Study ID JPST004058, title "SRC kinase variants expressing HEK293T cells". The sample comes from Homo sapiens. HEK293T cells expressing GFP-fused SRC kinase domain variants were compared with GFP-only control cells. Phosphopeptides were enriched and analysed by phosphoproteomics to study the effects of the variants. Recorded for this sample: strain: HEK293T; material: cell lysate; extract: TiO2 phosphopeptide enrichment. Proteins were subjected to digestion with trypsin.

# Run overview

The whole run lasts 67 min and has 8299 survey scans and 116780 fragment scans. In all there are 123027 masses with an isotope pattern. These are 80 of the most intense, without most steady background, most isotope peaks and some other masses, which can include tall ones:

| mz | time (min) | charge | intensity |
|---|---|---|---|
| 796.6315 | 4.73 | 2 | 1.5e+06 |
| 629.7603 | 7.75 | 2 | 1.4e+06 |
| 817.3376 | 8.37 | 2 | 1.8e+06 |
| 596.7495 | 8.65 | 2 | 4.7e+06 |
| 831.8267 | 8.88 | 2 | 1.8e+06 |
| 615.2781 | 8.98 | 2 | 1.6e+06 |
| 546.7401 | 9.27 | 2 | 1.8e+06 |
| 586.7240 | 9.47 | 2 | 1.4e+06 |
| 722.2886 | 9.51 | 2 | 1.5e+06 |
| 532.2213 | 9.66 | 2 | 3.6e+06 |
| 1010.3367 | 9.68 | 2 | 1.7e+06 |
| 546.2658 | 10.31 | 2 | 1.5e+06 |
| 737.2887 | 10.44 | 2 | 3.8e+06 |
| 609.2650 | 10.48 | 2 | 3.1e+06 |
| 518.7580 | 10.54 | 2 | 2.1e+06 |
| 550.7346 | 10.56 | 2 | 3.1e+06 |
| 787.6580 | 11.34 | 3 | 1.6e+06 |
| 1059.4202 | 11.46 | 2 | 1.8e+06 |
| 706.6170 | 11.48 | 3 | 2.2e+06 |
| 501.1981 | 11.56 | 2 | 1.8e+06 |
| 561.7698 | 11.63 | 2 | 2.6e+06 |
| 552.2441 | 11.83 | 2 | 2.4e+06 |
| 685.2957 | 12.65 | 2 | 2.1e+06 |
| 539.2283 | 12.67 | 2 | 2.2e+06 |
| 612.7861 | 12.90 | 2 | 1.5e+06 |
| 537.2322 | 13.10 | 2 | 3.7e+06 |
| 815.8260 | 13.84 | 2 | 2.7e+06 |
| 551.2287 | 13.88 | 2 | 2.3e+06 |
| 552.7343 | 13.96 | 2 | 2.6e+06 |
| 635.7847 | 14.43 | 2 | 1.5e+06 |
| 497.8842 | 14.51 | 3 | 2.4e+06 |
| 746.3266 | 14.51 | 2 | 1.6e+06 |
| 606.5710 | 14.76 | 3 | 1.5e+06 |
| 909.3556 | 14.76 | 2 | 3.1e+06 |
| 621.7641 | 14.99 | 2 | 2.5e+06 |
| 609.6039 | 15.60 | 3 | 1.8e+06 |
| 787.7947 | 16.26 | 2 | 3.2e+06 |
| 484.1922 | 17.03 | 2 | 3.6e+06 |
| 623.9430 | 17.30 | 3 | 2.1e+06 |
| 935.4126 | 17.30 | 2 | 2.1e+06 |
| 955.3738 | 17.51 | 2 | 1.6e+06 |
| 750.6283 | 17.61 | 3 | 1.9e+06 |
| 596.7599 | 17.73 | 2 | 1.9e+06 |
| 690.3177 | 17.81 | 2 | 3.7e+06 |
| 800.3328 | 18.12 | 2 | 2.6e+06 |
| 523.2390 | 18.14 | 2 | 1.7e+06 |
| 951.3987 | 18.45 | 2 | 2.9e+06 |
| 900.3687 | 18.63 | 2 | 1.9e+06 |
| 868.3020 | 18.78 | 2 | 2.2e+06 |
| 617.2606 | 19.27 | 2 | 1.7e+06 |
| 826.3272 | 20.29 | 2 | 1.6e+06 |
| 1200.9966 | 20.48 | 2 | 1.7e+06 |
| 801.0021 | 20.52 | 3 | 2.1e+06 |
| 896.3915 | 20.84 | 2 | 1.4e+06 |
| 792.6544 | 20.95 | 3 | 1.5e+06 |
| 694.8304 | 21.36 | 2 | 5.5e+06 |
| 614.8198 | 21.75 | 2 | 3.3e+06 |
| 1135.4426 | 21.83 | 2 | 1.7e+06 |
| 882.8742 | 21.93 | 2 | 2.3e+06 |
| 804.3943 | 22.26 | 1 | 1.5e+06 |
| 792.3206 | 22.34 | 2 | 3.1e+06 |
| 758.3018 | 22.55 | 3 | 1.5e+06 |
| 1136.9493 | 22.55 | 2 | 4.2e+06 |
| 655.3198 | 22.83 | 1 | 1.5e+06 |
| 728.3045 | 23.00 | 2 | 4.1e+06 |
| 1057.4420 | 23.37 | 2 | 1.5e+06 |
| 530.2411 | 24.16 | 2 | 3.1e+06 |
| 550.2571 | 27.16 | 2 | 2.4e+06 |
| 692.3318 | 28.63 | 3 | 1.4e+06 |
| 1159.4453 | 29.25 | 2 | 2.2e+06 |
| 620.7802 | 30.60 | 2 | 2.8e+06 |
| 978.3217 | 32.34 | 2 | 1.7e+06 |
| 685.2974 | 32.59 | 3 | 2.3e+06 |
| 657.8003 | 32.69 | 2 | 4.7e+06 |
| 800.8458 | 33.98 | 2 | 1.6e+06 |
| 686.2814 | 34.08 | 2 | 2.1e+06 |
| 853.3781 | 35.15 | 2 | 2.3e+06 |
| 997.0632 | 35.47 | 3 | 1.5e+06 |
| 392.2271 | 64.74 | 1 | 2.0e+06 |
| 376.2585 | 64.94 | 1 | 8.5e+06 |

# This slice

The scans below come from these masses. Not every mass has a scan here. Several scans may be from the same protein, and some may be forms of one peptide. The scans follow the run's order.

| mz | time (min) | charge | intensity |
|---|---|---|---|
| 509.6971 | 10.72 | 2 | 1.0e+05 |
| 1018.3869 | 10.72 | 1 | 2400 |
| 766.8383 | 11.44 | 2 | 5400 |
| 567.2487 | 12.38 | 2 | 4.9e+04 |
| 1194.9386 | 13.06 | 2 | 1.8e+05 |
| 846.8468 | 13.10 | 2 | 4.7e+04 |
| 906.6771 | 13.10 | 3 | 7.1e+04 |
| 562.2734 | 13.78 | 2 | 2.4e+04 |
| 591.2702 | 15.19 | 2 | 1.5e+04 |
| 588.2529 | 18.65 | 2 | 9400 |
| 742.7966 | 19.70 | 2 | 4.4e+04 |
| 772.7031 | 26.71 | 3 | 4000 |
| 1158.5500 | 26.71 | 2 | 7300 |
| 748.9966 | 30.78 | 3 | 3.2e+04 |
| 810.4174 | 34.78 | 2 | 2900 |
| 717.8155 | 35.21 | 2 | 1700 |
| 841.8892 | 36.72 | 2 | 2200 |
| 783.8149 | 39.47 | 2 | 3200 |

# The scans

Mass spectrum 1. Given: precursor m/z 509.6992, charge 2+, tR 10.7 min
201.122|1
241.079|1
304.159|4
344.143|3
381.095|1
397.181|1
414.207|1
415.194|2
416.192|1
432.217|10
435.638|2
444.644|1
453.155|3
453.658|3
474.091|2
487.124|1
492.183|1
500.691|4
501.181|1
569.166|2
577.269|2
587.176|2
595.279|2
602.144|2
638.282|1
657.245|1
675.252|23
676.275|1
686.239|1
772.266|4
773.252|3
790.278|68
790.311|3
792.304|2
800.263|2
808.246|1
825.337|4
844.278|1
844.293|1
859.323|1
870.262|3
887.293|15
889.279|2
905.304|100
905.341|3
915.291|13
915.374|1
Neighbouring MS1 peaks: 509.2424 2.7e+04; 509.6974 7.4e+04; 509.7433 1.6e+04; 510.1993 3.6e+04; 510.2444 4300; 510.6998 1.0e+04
Fragment annotation: 201.122 [a2] | 304.159 [y2] | 344.143 [b3] | 414.207 [y3-H2O] | 415.194 [y3-NH3] | 432.217 [y3] | 444.644 [y6-NH3²⁺] | 453.155 [y6²⁺] | 453.658 [y6²⁺ M+1] | 474.091 [int(DDY[Phospho])] | 487.124 [int(DY[Phospho]Q)] | 500.691 [parent-H2O²⁺] | 501.181 [parent-NH3²⁺] | 569.166 [b4-H2O] | 587.176 [b4] | 657.245 [y4-H2O] | 675.252 [y4] | 772.266 [y5-H2O] | 773.252 [y5-NH3] | 790.278 [y5] | 844.278 [b6] | 887.293 [y6-H2O] | 905.304 [y6]
ID: LDDY[Phospho]QER [near certain]
From: Caprin-1 (CAPRIN1, Q14444)

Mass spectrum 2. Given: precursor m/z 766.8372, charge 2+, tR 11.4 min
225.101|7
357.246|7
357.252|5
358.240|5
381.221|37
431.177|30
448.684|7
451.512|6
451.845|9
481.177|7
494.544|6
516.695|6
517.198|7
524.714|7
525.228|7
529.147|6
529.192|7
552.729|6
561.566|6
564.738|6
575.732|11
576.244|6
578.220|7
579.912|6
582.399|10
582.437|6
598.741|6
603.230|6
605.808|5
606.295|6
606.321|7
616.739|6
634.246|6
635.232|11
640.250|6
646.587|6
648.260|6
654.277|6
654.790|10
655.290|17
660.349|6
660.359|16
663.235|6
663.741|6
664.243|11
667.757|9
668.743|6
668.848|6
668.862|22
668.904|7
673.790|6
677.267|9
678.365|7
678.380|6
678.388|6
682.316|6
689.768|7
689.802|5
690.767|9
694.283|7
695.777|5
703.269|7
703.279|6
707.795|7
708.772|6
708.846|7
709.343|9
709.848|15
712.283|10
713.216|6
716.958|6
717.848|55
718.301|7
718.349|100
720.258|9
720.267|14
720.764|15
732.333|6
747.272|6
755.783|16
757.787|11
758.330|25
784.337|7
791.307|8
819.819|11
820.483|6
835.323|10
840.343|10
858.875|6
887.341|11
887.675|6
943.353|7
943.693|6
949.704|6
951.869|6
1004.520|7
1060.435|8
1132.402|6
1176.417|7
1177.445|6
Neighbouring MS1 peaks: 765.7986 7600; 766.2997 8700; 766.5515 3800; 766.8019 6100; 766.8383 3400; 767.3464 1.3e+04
Fragment annotation: 225.101 [b2] | 357.252 [y3] | 431.177 [b4-H3PO4] | 529.147 [b4] | 582.399 [y5] | 605.808 [y11-H3PO4²⁺] | 654.790 [y11²⁺] | 689.802 [y12-NH3²⁺] | 717.848 [parent-H3PO4²⁺] | 758.330 [parent-NH3²⁺] | 1004.520 [y9] | 1176.417 [b10]
ID: HSHS[Phospho]PASS[Phospho]PKPLK [toss-up] / HSHS[Phospho]PAS[Phospho]SPKPLK [long shot]
Too few site-determining ions to place the modification firmly.
From: Junctophilin-1 (JPH1, Q9HDC5)

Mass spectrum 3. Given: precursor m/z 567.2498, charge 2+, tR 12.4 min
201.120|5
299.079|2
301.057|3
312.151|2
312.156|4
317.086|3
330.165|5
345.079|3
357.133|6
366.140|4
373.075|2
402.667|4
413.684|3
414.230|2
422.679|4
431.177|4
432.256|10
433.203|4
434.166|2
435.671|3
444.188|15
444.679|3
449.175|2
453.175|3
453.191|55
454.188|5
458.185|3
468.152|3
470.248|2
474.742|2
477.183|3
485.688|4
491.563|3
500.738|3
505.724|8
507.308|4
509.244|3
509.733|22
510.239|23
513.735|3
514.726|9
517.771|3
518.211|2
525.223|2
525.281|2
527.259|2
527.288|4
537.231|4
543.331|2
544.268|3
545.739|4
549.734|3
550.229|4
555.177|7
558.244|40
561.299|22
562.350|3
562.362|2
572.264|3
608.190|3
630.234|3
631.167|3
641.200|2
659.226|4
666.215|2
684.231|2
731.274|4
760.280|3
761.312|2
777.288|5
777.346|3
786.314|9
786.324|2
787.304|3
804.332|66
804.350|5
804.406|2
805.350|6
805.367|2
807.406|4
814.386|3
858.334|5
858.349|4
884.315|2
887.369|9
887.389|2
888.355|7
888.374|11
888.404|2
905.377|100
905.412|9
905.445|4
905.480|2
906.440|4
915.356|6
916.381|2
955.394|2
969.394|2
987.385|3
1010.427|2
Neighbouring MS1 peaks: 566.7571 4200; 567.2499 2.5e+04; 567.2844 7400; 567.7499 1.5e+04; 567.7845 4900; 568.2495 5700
Fragment annotation: 201.120 [a2] | 312.156 [b3-H2O] | 330.165 [b3] | 402.667 [y5²⁺] | 432.256 [y3] | 444.188 [y6-H2O²⁺] | 444.679 [y6-NH3²⁺] | 453.191 [y6²⁺] | 509.733 [y7²⁺] | 510.239 [y7²⁺ M+1] | 544.268 [y4-NH3] | 555.177 [b4-H2O] | 558.244 [parent-H2O²⁺] | 561.299 [y4] | 684.231 [b5-H2O] | 786.314 [y5-H2O] | 787.304 [y5-NH3] | 804.332 [y5] | 858.334 [b6] | 887.369 [y6-H2O] | 888.355 [y6-NH3] | 905.377 [y6] | 987.385 [b7]
ID: DLTY[Phospho]EREK [near certain]
From: Zinc finger MYM-type protein 4 (ZMYM4, Q5VZL5)

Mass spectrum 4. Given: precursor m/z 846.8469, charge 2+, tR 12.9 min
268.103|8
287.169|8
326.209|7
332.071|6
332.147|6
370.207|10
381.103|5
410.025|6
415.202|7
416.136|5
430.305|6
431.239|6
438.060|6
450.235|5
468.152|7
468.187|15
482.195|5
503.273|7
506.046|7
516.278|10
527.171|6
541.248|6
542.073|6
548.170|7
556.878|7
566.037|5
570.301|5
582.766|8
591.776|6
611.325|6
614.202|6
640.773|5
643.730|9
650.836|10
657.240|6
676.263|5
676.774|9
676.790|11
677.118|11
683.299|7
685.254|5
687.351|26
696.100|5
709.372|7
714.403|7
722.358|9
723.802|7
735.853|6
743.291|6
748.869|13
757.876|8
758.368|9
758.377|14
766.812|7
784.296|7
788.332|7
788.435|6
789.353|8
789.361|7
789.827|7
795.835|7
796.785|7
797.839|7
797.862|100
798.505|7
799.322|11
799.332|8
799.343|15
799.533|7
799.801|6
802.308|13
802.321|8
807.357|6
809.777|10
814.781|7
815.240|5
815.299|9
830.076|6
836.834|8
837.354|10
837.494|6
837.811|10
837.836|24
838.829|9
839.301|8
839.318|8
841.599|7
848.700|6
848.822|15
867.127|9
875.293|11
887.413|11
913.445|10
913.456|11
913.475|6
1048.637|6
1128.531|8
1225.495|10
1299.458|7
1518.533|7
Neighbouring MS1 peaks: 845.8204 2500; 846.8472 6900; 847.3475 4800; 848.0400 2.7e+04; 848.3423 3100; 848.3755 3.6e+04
Fragment annotation: 287.169 [b3] | 370.207 [b4-H3PO4] | 468.187 [b4] | 482.195 [y4] | 676.263 [b12-H3PO4²⁺] | 797.862 [parent-H3PO4²⁺] | 837.836 [parent-H2O²⁺] | 875.293 [y7] | 887.413 [b8-H3PO4] | 1225.495 [y10]
ID: KGTT[Phospho]PPRS[Phospho]PEAS[Phospho]PK [toss-up]
From: Junctophilin-1 (JPH1, Q9HDC5), if the peptide is right

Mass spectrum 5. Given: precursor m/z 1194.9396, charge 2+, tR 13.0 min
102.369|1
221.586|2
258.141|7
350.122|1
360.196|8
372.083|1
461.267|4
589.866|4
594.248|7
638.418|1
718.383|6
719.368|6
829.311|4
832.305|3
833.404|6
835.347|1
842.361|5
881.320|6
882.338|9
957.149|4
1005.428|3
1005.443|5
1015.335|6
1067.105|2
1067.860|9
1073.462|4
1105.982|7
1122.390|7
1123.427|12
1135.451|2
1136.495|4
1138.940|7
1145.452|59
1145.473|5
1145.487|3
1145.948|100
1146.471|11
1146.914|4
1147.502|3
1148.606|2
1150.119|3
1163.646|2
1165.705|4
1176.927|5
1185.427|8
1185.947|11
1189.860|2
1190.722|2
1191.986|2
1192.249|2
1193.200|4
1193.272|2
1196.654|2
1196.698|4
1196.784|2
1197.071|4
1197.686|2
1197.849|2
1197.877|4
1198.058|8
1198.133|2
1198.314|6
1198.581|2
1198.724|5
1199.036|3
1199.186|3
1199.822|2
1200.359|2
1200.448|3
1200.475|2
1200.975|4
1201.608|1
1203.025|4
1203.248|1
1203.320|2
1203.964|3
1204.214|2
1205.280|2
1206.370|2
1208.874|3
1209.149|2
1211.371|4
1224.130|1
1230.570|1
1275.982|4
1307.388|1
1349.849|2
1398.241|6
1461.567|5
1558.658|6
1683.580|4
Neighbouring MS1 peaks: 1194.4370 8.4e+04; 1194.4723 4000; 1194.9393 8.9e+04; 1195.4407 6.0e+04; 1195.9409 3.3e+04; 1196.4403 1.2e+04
Fragment annotation: 258.141 [b3] | 461.267 [y4] | 718.383 [y6] | 829.311 [b8] | 833.404 [y7] | 881.320 [y15²⁺] | 1005.443 [y9] | 1015.335 [y17²⁺] | 1145.452 [parent-H3PO4²⁺] | 1145.948 [parent-H3PO4²⁺ M+1] | 1185.427 [parent-H2O²⁺]
ID: TGVTS[Phospho]TSDS[Phospho]EEEGDDQEGEKK picked at isotope +1 [long shot] / TGVTS[Phospho]TS[Phospho]DSEEEGDDQEGEKK picked at isotope +1 [long shot] / TGVTST[Phospho]SDS[Phospho]EEEGDDQEGEKK picked at isotope +1 [long shot]
Too few site-determining ions to place the modification firmly.
From: PC4 and SFRS1-interacting protein (PSIP1, O75475), if the peptide is right

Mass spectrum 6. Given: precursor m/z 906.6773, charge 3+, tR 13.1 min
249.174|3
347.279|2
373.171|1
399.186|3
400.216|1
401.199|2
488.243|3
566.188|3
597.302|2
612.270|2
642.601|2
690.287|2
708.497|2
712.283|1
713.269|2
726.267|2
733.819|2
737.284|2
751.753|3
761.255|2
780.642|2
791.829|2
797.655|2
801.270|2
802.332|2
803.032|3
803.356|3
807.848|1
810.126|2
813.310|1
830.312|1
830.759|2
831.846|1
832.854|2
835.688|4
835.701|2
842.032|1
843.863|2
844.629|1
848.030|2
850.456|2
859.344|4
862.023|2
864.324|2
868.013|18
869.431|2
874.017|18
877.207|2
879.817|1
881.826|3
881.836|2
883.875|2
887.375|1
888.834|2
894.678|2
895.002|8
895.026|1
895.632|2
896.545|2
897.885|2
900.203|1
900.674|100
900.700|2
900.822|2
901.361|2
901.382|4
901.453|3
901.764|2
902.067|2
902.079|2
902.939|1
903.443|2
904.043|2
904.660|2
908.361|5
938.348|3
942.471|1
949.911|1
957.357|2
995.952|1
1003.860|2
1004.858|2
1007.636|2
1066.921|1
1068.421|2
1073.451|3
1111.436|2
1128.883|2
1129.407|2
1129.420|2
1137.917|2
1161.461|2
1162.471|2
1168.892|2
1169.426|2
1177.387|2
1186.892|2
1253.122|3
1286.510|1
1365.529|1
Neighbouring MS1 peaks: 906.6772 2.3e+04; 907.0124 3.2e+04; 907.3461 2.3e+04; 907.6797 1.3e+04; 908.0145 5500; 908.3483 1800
Fragment annotation: none
ID: unassigned

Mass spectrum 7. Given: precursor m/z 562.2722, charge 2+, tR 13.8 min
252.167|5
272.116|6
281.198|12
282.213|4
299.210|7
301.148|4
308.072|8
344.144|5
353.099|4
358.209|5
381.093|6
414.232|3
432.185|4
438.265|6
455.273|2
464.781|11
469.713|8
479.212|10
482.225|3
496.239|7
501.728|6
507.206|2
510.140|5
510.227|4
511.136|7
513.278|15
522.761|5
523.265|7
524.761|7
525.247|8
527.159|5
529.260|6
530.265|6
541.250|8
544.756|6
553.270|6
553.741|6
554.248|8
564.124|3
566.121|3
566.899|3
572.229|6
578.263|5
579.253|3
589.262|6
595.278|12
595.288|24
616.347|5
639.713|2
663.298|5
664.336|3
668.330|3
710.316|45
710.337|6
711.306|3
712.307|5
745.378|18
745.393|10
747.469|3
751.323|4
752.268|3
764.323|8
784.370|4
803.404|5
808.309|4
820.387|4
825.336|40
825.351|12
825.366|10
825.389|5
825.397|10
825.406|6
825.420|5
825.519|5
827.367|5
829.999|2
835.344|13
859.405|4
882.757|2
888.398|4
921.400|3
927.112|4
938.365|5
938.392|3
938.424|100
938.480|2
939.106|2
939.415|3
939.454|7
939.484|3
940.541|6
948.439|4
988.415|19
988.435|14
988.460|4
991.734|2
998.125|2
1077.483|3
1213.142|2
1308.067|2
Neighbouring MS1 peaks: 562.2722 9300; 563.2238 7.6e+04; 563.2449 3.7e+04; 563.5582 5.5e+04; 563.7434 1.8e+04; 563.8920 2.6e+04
Fragment annotation: 281.198 [b3-H2O] | 299.210 [b3] | 344.144 [int(LDD)] | 414.232 [b4] | 469.713 [y7²⁺] | 524.761 [y8-H2O²⁺] | 525.247 [y8-NH3²⁺] | 529.260 [b5] | 553.270 [parent-H2O²⁺] | 578.263 [y4-NH3] | 595.288 [y4] | 710.316 [y5] | 808.309 [y6-NH3] | 820.387 [b7] | 825.336 [y6] | 921.400 [y7-NH3] | 938.424 [y7]
ID: GKLDDYQER [near certain]
From: Caprin-1 (CAPRIN1, Q14444)

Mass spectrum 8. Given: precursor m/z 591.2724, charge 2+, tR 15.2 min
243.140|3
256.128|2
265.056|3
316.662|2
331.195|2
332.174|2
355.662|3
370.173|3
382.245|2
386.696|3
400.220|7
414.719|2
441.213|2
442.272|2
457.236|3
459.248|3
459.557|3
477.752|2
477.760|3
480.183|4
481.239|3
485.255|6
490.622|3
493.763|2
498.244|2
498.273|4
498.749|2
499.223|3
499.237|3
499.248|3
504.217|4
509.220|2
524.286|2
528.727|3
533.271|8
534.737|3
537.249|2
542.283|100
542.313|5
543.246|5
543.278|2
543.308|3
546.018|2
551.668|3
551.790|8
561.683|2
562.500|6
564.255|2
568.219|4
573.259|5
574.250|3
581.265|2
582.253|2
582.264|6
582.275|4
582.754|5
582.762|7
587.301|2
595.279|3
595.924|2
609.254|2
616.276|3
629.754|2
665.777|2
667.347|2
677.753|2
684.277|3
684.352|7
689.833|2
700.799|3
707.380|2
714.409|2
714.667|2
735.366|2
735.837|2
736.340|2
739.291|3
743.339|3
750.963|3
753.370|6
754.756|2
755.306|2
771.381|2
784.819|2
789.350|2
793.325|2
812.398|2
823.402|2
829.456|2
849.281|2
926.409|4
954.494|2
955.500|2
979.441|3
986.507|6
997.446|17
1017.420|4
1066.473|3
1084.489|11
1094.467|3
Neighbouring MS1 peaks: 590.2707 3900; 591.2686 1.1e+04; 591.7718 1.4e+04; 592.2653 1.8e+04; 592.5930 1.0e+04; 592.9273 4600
Fragment annotation: 256.128 [b3] | 265.056 [int(S[Phospho]P)] | 331.195 [y3] | 370.173 [b4] | 400.220 [y4-H3PO4] | 414.719 [y7-H3PO4²⁺] | 480.183 [y4-H2O] | 481.239 [b5-NH3] | 493.763 [y9-H3PO4²⁺] | 498.273 [b5] | 499.223 [y8²⁺] | 509.220 [b9-H2O²⁺] | 542.283 [parent-H3PO4²⁺] | 582.264 [parent-H2O²⁺] | 582.762 [parent-NH3²⁺] | 684.277 [y5] | 684.352 [b6] | 753.370 [b7-H3PO4] | 926.409 [y7] | 979.441 [y8-H2O] | 986.507 [y9-H3PO4] | 997.446 [y8] | 1017.420 [b9-H2O] | 1066.473 [y9-H2O] | 1084.489 [y9]
ID: PSANKWS[Phospho]PSK [toss-up] / PSANKWSPS[Phospho]K [toss-up]
Too few site-determining ions to place the modification firmly.
From: Junctophilin-1 (JPH1, Q9HDC5)

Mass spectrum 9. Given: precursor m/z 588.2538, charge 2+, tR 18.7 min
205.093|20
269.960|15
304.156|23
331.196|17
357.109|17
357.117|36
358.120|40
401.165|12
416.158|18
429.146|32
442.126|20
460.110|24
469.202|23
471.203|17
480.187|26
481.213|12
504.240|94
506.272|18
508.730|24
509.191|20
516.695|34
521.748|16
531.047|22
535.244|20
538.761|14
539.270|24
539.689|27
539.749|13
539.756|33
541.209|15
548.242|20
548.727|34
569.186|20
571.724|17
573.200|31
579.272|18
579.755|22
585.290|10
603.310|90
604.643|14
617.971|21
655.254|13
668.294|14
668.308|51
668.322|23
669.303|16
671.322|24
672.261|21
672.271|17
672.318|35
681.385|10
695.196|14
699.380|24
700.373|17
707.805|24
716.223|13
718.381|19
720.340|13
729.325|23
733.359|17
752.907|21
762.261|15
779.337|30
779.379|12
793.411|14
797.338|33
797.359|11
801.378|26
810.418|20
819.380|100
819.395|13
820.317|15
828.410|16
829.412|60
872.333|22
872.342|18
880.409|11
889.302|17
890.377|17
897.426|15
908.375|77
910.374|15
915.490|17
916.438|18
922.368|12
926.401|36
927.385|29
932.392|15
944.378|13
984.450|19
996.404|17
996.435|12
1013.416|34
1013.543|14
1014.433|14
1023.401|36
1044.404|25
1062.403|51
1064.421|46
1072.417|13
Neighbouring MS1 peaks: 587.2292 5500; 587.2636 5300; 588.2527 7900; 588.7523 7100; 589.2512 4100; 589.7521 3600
Fragment annotation: 304.156 [y2] | 357.117 [b2] | 416.158 [a3] | 460.110 [int(Y[Phospho]SE)] | 504.240 [y4] | 539.270 [parent-H3PO4²⁺] | 573.200 [b4] | 585.290 [y5-H2O] | 603.310 [y5] | 672.261 [b5] | 801.378 [y7-H2O] | 819.380 [y7] | 872.342 [b7] | 1044.404 [y8-H2O] | 1062.403 [y8]
ID: LY[Phospho]SEVAEER [near certain]
From: Centrosomal protein of 131 kDa (CEP131, Q9UPN4)

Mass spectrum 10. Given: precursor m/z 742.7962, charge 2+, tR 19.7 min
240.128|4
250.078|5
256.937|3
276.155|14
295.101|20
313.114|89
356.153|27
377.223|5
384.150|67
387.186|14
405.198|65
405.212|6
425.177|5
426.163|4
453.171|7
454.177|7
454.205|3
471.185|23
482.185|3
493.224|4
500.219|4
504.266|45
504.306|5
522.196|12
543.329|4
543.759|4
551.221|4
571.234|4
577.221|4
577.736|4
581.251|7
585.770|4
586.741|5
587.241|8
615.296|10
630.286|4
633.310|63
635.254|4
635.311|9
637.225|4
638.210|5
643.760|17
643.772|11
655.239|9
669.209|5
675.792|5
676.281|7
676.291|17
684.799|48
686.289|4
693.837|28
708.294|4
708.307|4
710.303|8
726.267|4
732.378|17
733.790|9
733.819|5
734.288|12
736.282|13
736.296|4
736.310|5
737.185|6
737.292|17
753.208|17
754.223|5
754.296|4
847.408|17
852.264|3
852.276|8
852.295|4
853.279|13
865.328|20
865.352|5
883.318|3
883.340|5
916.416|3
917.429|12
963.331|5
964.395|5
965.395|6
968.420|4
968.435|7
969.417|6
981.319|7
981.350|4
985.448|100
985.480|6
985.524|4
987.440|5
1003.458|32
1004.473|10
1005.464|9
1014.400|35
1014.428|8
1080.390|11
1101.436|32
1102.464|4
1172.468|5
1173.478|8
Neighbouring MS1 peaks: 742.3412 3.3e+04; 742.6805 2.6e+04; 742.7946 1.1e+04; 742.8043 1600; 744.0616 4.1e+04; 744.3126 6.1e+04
Fragment annotation: 276.155 [y2] | 295.101 [b3-H2O] | 313.114 [b3] | 356.153 [a4] | 384.150 [b4] | 387.186 [y3-H2O] | 405.198 [y3] | 453.171 [b5-H2O] | 471.185 [b5] | 504.266 [y4] | 551.221 [y9²⁺] | 577.736 [y10-H2O²⁺] | 586.741 [y10²⁺] | 587.241 [y10²⁺ M+1] | 615.296 [y5-H2O] | 633.310 [y5] | 635.254 [y11-NH3²⁺] | 643.760 [y11²⁺] | 732.378 [y6] | 733.790 [parent-H2O²⁺] | 734.288 [parent-H2O²⁺ M+1] | 753.208 [b7] | 754.296 [b8-H3PO4] | 847.408 [y7] | 852.276 [b8] | 883.340 [b9-H3PO4] | 981.319 [b9] | 1003.458 [y9-H3PO4] | 1014.400 [y8] | 1080.390 [b10] | 1101.436 [y9] | 1172.468 [y10]
ID: [Gln->pyro-Glu]-QSNASS[Phospho]DVEVEEK [near certain]
From: PC4 and SFRS1-interacting protein (PSIP1, O75475)

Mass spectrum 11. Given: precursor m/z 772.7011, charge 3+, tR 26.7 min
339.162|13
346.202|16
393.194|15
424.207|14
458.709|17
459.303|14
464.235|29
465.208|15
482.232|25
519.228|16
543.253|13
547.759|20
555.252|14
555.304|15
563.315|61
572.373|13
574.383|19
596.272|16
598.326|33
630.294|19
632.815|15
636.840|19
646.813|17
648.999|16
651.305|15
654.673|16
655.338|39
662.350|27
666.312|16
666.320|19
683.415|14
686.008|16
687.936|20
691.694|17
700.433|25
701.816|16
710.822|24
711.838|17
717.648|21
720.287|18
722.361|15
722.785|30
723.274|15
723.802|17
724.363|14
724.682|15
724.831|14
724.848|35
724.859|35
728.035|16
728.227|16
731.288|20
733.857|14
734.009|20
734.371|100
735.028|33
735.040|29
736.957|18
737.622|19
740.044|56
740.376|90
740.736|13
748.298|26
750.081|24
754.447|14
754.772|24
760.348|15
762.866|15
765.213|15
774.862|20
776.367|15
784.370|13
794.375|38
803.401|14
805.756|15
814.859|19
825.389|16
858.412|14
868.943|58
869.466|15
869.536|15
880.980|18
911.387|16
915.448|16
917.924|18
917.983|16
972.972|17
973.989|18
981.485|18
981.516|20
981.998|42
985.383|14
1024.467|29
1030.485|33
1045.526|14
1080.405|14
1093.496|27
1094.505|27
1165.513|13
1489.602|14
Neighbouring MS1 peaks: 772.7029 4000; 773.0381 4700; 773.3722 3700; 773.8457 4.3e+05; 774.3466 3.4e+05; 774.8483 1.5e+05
Fragment annotation: 346.202 [y3] | 465.208 [b4-NH3] | 482.232 [b4] | 563.315 [y10²⁺] | 572.373 [y5] | 646.813 [y11²⁺] | 662.350 [y12-H3PO4²⁺] | 666.320 [b6] | 683.415 [y6-NH3] | 700.433 [y6] | 740.044 [parent-H3PO4³⁺] | 740.376 [parent-H3PO4³⁺ M+1] | 754.447 [y7-NH3] | 776.367 [b7-H2O] | 794.375 [b7] | 868.943 [y16-H3PO4²⁺] | 917.924 [y16²⁺] | 981.485 [y18-H3PO4²⁺] | 1024.467 [b9] | 1030.485 [y18²⁺] | 1045.526 [y19-H3PO4²⁺] | 1093.496 [b10-H3PO4] | 1094.505 [y19²⁺]
ID: QQPQPSQTES[Phospho]PQEAQIIQAK [near certain]
From: G1/S-specific cyclin-E2 (CCNE2, O96020)

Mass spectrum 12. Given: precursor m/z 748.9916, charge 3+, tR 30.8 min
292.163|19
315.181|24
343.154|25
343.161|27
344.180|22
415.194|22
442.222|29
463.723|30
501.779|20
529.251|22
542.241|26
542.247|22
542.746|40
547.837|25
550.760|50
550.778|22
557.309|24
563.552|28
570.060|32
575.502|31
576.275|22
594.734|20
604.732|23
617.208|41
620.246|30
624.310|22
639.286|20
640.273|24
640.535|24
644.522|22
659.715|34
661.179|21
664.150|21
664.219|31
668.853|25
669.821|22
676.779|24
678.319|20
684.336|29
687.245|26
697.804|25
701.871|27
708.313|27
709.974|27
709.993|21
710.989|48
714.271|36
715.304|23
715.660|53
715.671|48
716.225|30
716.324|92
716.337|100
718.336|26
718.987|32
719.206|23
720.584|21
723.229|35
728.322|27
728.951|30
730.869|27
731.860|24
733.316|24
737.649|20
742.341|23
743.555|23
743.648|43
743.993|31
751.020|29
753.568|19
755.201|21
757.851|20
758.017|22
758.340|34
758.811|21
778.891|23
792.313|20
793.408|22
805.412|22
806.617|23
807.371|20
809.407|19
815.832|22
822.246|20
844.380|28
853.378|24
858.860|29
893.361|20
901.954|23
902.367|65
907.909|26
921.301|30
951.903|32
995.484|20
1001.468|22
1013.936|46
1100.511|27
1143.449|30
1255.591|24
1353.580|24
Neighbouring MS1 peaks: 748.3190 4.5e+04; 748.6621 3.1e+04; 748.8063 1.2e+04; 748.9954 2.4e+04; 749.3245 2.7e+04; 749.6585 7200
Fragment annotation: 343.161 [b3] | 442.222 [b4] | 529.251 [b5] | 542.247 [y8²⁺] | 550.778 [y9-H3PO4²⁺] | 669.821 [y11-H3PO4²⁺] | 716.337 [parent-H3PO4³⁺] | 792.313 [b7-NH3] | 844.380 [b15-H3PO4²⁺] | 853.378 [y14-H3PO4²⁺] | 858.860 [y13²⁺] | 893.361 [b15²⁺] | 902.367 [y14²⁺] | 951.903 [y15²⁺] | 1100.511 [y9-H3PO4]
ID: DNLVSS[Phospho]IHTDDS[Phospho]LEVERR [likely] / DNLVS[Phospho]SIHTDDS[Phospho]LEVERR [long shot] / DNLVSS[Phospho]IHT[Phospho]DDSLEVERR [long shot]
Too few site-determining ions to place the modification firmly.
From: Zinc finger MYM-type protein 4 (ZMYM4, Q5VZL5)

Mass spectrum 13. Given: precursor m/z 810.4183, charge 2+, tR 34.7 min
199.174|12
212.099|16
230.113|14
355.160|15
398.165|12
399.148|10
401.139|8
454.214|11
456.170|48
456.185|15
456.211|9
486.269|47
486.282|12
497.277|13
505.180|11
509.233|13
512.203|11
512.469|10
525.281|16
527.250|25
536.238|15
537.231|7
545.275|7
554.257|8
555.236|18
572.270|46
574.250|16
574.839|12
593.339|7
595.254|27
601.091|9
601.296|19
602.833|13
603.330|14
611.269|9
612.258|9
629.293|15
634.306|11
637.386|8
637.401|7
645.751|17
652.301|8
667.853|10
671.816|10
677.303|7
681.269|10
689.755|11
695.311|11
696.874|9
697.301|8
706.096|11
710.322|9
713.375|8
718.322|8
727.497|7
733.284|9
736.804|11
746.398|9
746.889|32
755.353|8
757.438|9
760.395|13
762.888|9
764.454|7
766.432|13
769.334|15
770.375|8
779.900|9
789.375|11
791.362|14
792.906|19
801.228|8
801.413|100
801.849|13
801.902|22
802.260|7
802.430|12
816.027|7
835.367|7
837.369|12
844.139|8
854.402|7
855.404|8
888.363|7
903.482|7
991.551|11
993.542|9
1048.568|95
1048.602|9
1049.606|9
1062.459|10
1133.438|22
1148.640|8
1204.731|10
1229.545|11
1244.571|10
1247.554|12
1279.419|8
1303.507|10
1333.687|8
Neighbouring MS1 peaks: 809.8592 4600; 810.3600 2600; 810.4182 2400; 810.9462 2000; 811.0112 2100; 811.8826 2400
Fragment annotation: 230.113 [b2] | 355.160 [int(PQE)] | 398.165 [b4-H2O] | 399.148 [b4-NH3] | 456.170 [b5-NH3] | 554.257 [b6-H2O] | 555.236 [b6-NH3] | 572.270 [b6] | 601.296 [a7] | 602.833 [y11²⁺] | 603.330 [y11²⁺ M+1] | 611.269 [b7-H2O] | 612.258 [b7-NH3] | 629.293 [b7] | 637.386 [y5] | 746.398 [y14²⁺] | 766.432 [y6] | 801.413 [parent-H2O²⁺] | 801.902 [parent-NH3²⁺] | 837.369 [b9-NH3] | 854.402 [b9] | 991.551 [y8] | 1048.568 [y9] | 1229.545 [b12-H2O] | 1247.554 [b12] | 1333.687 [y12]
ID: QTGEGVGPQEYTLLK [near certain]
From: Leucine--tRNA ligase, cytoplasmic (LARS1, Q9P2J5)

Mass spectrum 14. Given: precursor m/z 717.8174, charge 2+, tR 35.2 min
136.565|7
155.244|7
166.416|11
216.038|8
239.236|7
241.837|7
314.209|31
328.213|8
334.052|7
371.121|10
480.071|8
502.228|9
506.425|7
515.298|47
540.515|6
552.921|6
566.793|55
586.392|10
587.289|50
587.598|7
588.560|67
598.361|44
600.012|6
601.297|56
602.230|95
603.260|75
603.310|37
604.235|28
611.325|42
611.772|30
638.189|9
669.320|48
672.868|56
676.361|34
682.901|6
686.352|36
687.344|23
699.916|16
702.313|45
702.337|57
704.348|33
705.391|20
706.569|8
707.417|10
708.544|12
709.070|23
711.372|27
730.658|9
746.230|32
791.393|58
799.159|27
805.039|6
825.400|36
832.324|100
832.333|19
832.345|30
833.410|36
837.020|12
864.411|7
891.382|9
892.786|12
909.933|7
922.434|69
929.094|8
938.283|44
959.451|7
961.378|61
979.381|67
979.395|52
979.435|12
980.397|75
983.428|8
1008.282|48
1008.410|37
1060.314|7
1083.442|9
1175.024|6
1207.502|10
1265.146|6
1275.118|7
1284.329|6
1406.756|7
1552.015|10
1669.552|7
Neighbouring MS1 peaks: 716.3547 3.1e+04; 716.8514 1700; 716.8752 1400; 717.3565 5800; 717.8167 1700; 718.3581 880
Fragment annotation: 602.230 [y4] | 603.310 [b5] | 676.361 [a6] | 686.352 [b6-H2O] | 687.344 [b6-NH3] | 704.348 [b6] | 832.324 [y6] | 833.410 [b7] | 961.378 [y7-H2O] | 979.395 [y7]
ID: IDNIFTEPY[Phospho]SR [very likely]
From: Zinc finger MYM-type protein 4 (ZMYM4, Q5VZL5)

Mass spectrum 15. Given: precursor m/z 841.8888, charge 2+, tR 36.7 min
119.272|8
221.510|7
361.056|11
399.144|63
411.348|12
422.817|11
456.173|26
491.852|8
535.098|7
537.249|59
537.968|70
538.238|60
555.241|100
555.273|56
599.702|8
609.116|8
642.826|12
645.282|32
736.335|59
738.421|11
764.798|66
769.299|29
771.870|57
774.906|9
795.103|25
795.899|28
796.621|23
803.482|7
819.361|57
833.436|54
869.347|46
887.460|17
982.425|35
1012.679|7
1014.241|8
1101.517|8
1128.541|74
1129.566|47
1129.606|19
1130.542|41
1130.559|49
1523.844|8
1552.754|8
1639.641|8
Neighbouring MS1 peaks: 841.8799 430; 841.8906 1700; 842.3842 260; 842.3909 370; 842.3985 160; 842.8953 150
Fragment annotation: 399.144 [b4] | 456.173 [b5] | 555.241 [b6] | 642.826 [y11²⁺] | 819.361 [b9-H2O] | 1128.541 [y9]
ID: [Gln->pyro-Glu]-QTGEGVGPQEY[Phospho]TLLK [toss-up]
From: Leucine--tRNA ligase, cytoplasmic (LARS1, Q9P2J5), if the peptide is right

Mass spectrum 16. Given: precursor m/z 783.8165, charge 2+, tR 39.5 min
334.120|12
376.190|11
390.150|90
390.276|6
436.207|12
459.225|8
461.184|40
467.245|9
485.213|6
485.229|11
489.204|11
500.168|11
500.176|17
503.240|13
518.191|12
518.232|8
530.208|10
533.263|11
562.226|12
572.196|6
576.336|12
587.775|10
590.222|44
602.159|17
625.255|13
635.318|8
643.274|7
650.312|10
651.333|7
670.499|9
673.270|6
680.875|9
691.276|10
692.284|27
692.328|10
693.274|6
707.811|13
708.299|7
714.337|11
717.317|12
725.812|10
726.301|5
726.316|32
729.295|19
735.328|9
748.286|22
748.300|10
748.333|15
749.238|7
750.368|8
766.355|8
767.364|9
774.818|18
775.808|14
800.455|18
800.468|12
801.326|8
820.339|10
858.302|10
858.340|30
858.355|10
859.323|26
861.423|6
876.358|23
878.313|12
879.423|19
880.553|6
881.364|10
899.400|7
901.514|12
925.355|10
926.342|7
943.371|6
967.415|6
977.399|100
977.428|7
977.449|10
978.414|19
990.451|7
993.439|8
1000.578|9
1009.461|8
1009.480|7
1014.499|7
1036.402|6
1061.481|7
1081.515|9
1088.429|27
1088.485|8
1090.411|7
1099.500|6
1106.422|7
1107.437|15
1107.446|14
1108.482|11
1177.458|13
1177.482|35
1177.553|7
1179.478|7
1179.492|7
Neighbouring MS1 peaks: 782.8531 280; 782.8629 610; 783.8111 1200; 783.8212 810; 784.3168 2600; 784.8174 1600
Fragment annotation: 390.150 [b3] | 461.184 [b4] | 489.204 [y8²⁺] | 500.176 [y4] | 503.240 [y5-H3PO4] | 590.222 [b5] | 650.312 [y6-H3PO4] | 673.270 [b6-H2O] | 691.276 [b6] | 748.286 [y6] | 774.818 [parent-H2O²⁺] | 801.326 [b7-H2O] | 858.340 [y7-H2O] | 859.323 [y7-NH3] | 876.358 [y7] | 879.423 [y8-H3PO4] | 977.399 [y8] | 1088.429 [y9-H2O] | 1106.422 [y9] | 1177.482 [y10]
ID: [Gln->pyro-Glu]-QFMAETQFTS[Phospho]GEK [very likely]
From: Caprin-1 (CAPRIN1, Q14444)

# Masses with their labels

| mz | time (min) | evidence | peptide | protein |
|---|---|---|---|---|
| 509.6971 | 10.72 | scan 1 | LDDY[Phospho]QER | CAPRIN1 |
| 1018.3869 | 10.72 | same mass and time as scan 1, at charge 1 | LDDY[Phospho]QER | CAPRIN1 |
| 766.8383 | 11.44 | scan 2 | HSHS[Phospho]PASS[Phospho]PKPLK (site uncertain) | JPH1 |
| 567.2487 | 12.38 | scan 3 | DLTY[Phospho]EREK | ZMYM4 |
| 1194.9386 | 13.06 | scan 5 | TGVTS[Phospho]TSDS[Phospho]EEEGDDQEGEKK picked at isotope +1 (only a guess) | PSIP1, if the peptide is right |
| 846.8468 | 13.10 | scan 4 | KGTT[Phospho]PPRS[Phospho]PEAS[Phospho]PK (only a guess) | JPH1, if the peptide is right |
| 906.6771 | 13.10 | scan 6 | not assigned | - |
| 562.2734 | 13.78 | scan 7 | GKLDDYQER | CAPRIN1 |
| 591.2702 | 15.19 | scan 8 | PSANKWS[Phospho]PSK (site uncertain) | JPH1 |
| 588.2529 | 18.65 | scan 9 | LY[Phospho]SEVAEER | CEP131 |
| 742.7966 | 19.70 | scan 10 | [Gln->pyro-Glu]-QSNASS[Phospho]DVEVEEK | PSIP1 |
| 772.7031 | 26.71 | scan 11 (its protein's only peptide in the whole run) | QQPQPSQTES[Phospho]PQEAQIIQAK | CCNE2 (rests on one peptide) |
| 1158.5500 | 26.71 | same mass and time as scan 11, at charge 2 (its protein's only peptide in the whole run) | QQPQPSQTES[Phospho]PQEAQIIQAK | CCNE2 (rests on one peptide) |
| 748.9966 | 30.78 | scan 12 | DNLVSS[Phospho]IHTDDS[Phospho]LEVERR (site uncertain) | ZMYM4 |
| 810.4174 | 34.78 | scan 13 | QTGEGVGPQEYTLLK | LARS1 |
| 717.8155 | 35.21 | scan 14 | IDNIFTEPY[Phospho]SR | ZMYM4 |
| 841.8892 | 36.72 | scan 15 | [Gln->pyro-Glu]-QTGEGVGPQEY[Phospho]TLLK (uncertain) | LARS1, if the peptide is right |
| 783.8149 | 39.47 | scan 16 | [Gln->pyro-Glu]-QFMAETQFTS[Phospho]GEK | CAPRIN1 |

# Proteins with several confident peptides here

- Scans 1, 7 and 16: 3 peptides of Caprin-1 (CAPRIN1, Q14444). These scans cover residues 73-81 and 298-310 of its 709 residues.
- Scans 2 and 8: 2 peptides of Junctophilin-1 (JPH1, Q9HDC5). These scans cover residues 472-484 and 584-593 of its 661 residues. Scan 4 may belong here too.
- Scans 3, 12 and 14: 3 peptides of Zinc finger MYM-type protein 4 (ZMYM4, Q5VZL5). These scans cover residues 99-116, 174-181 and 1324-1334 of its 1548 residues.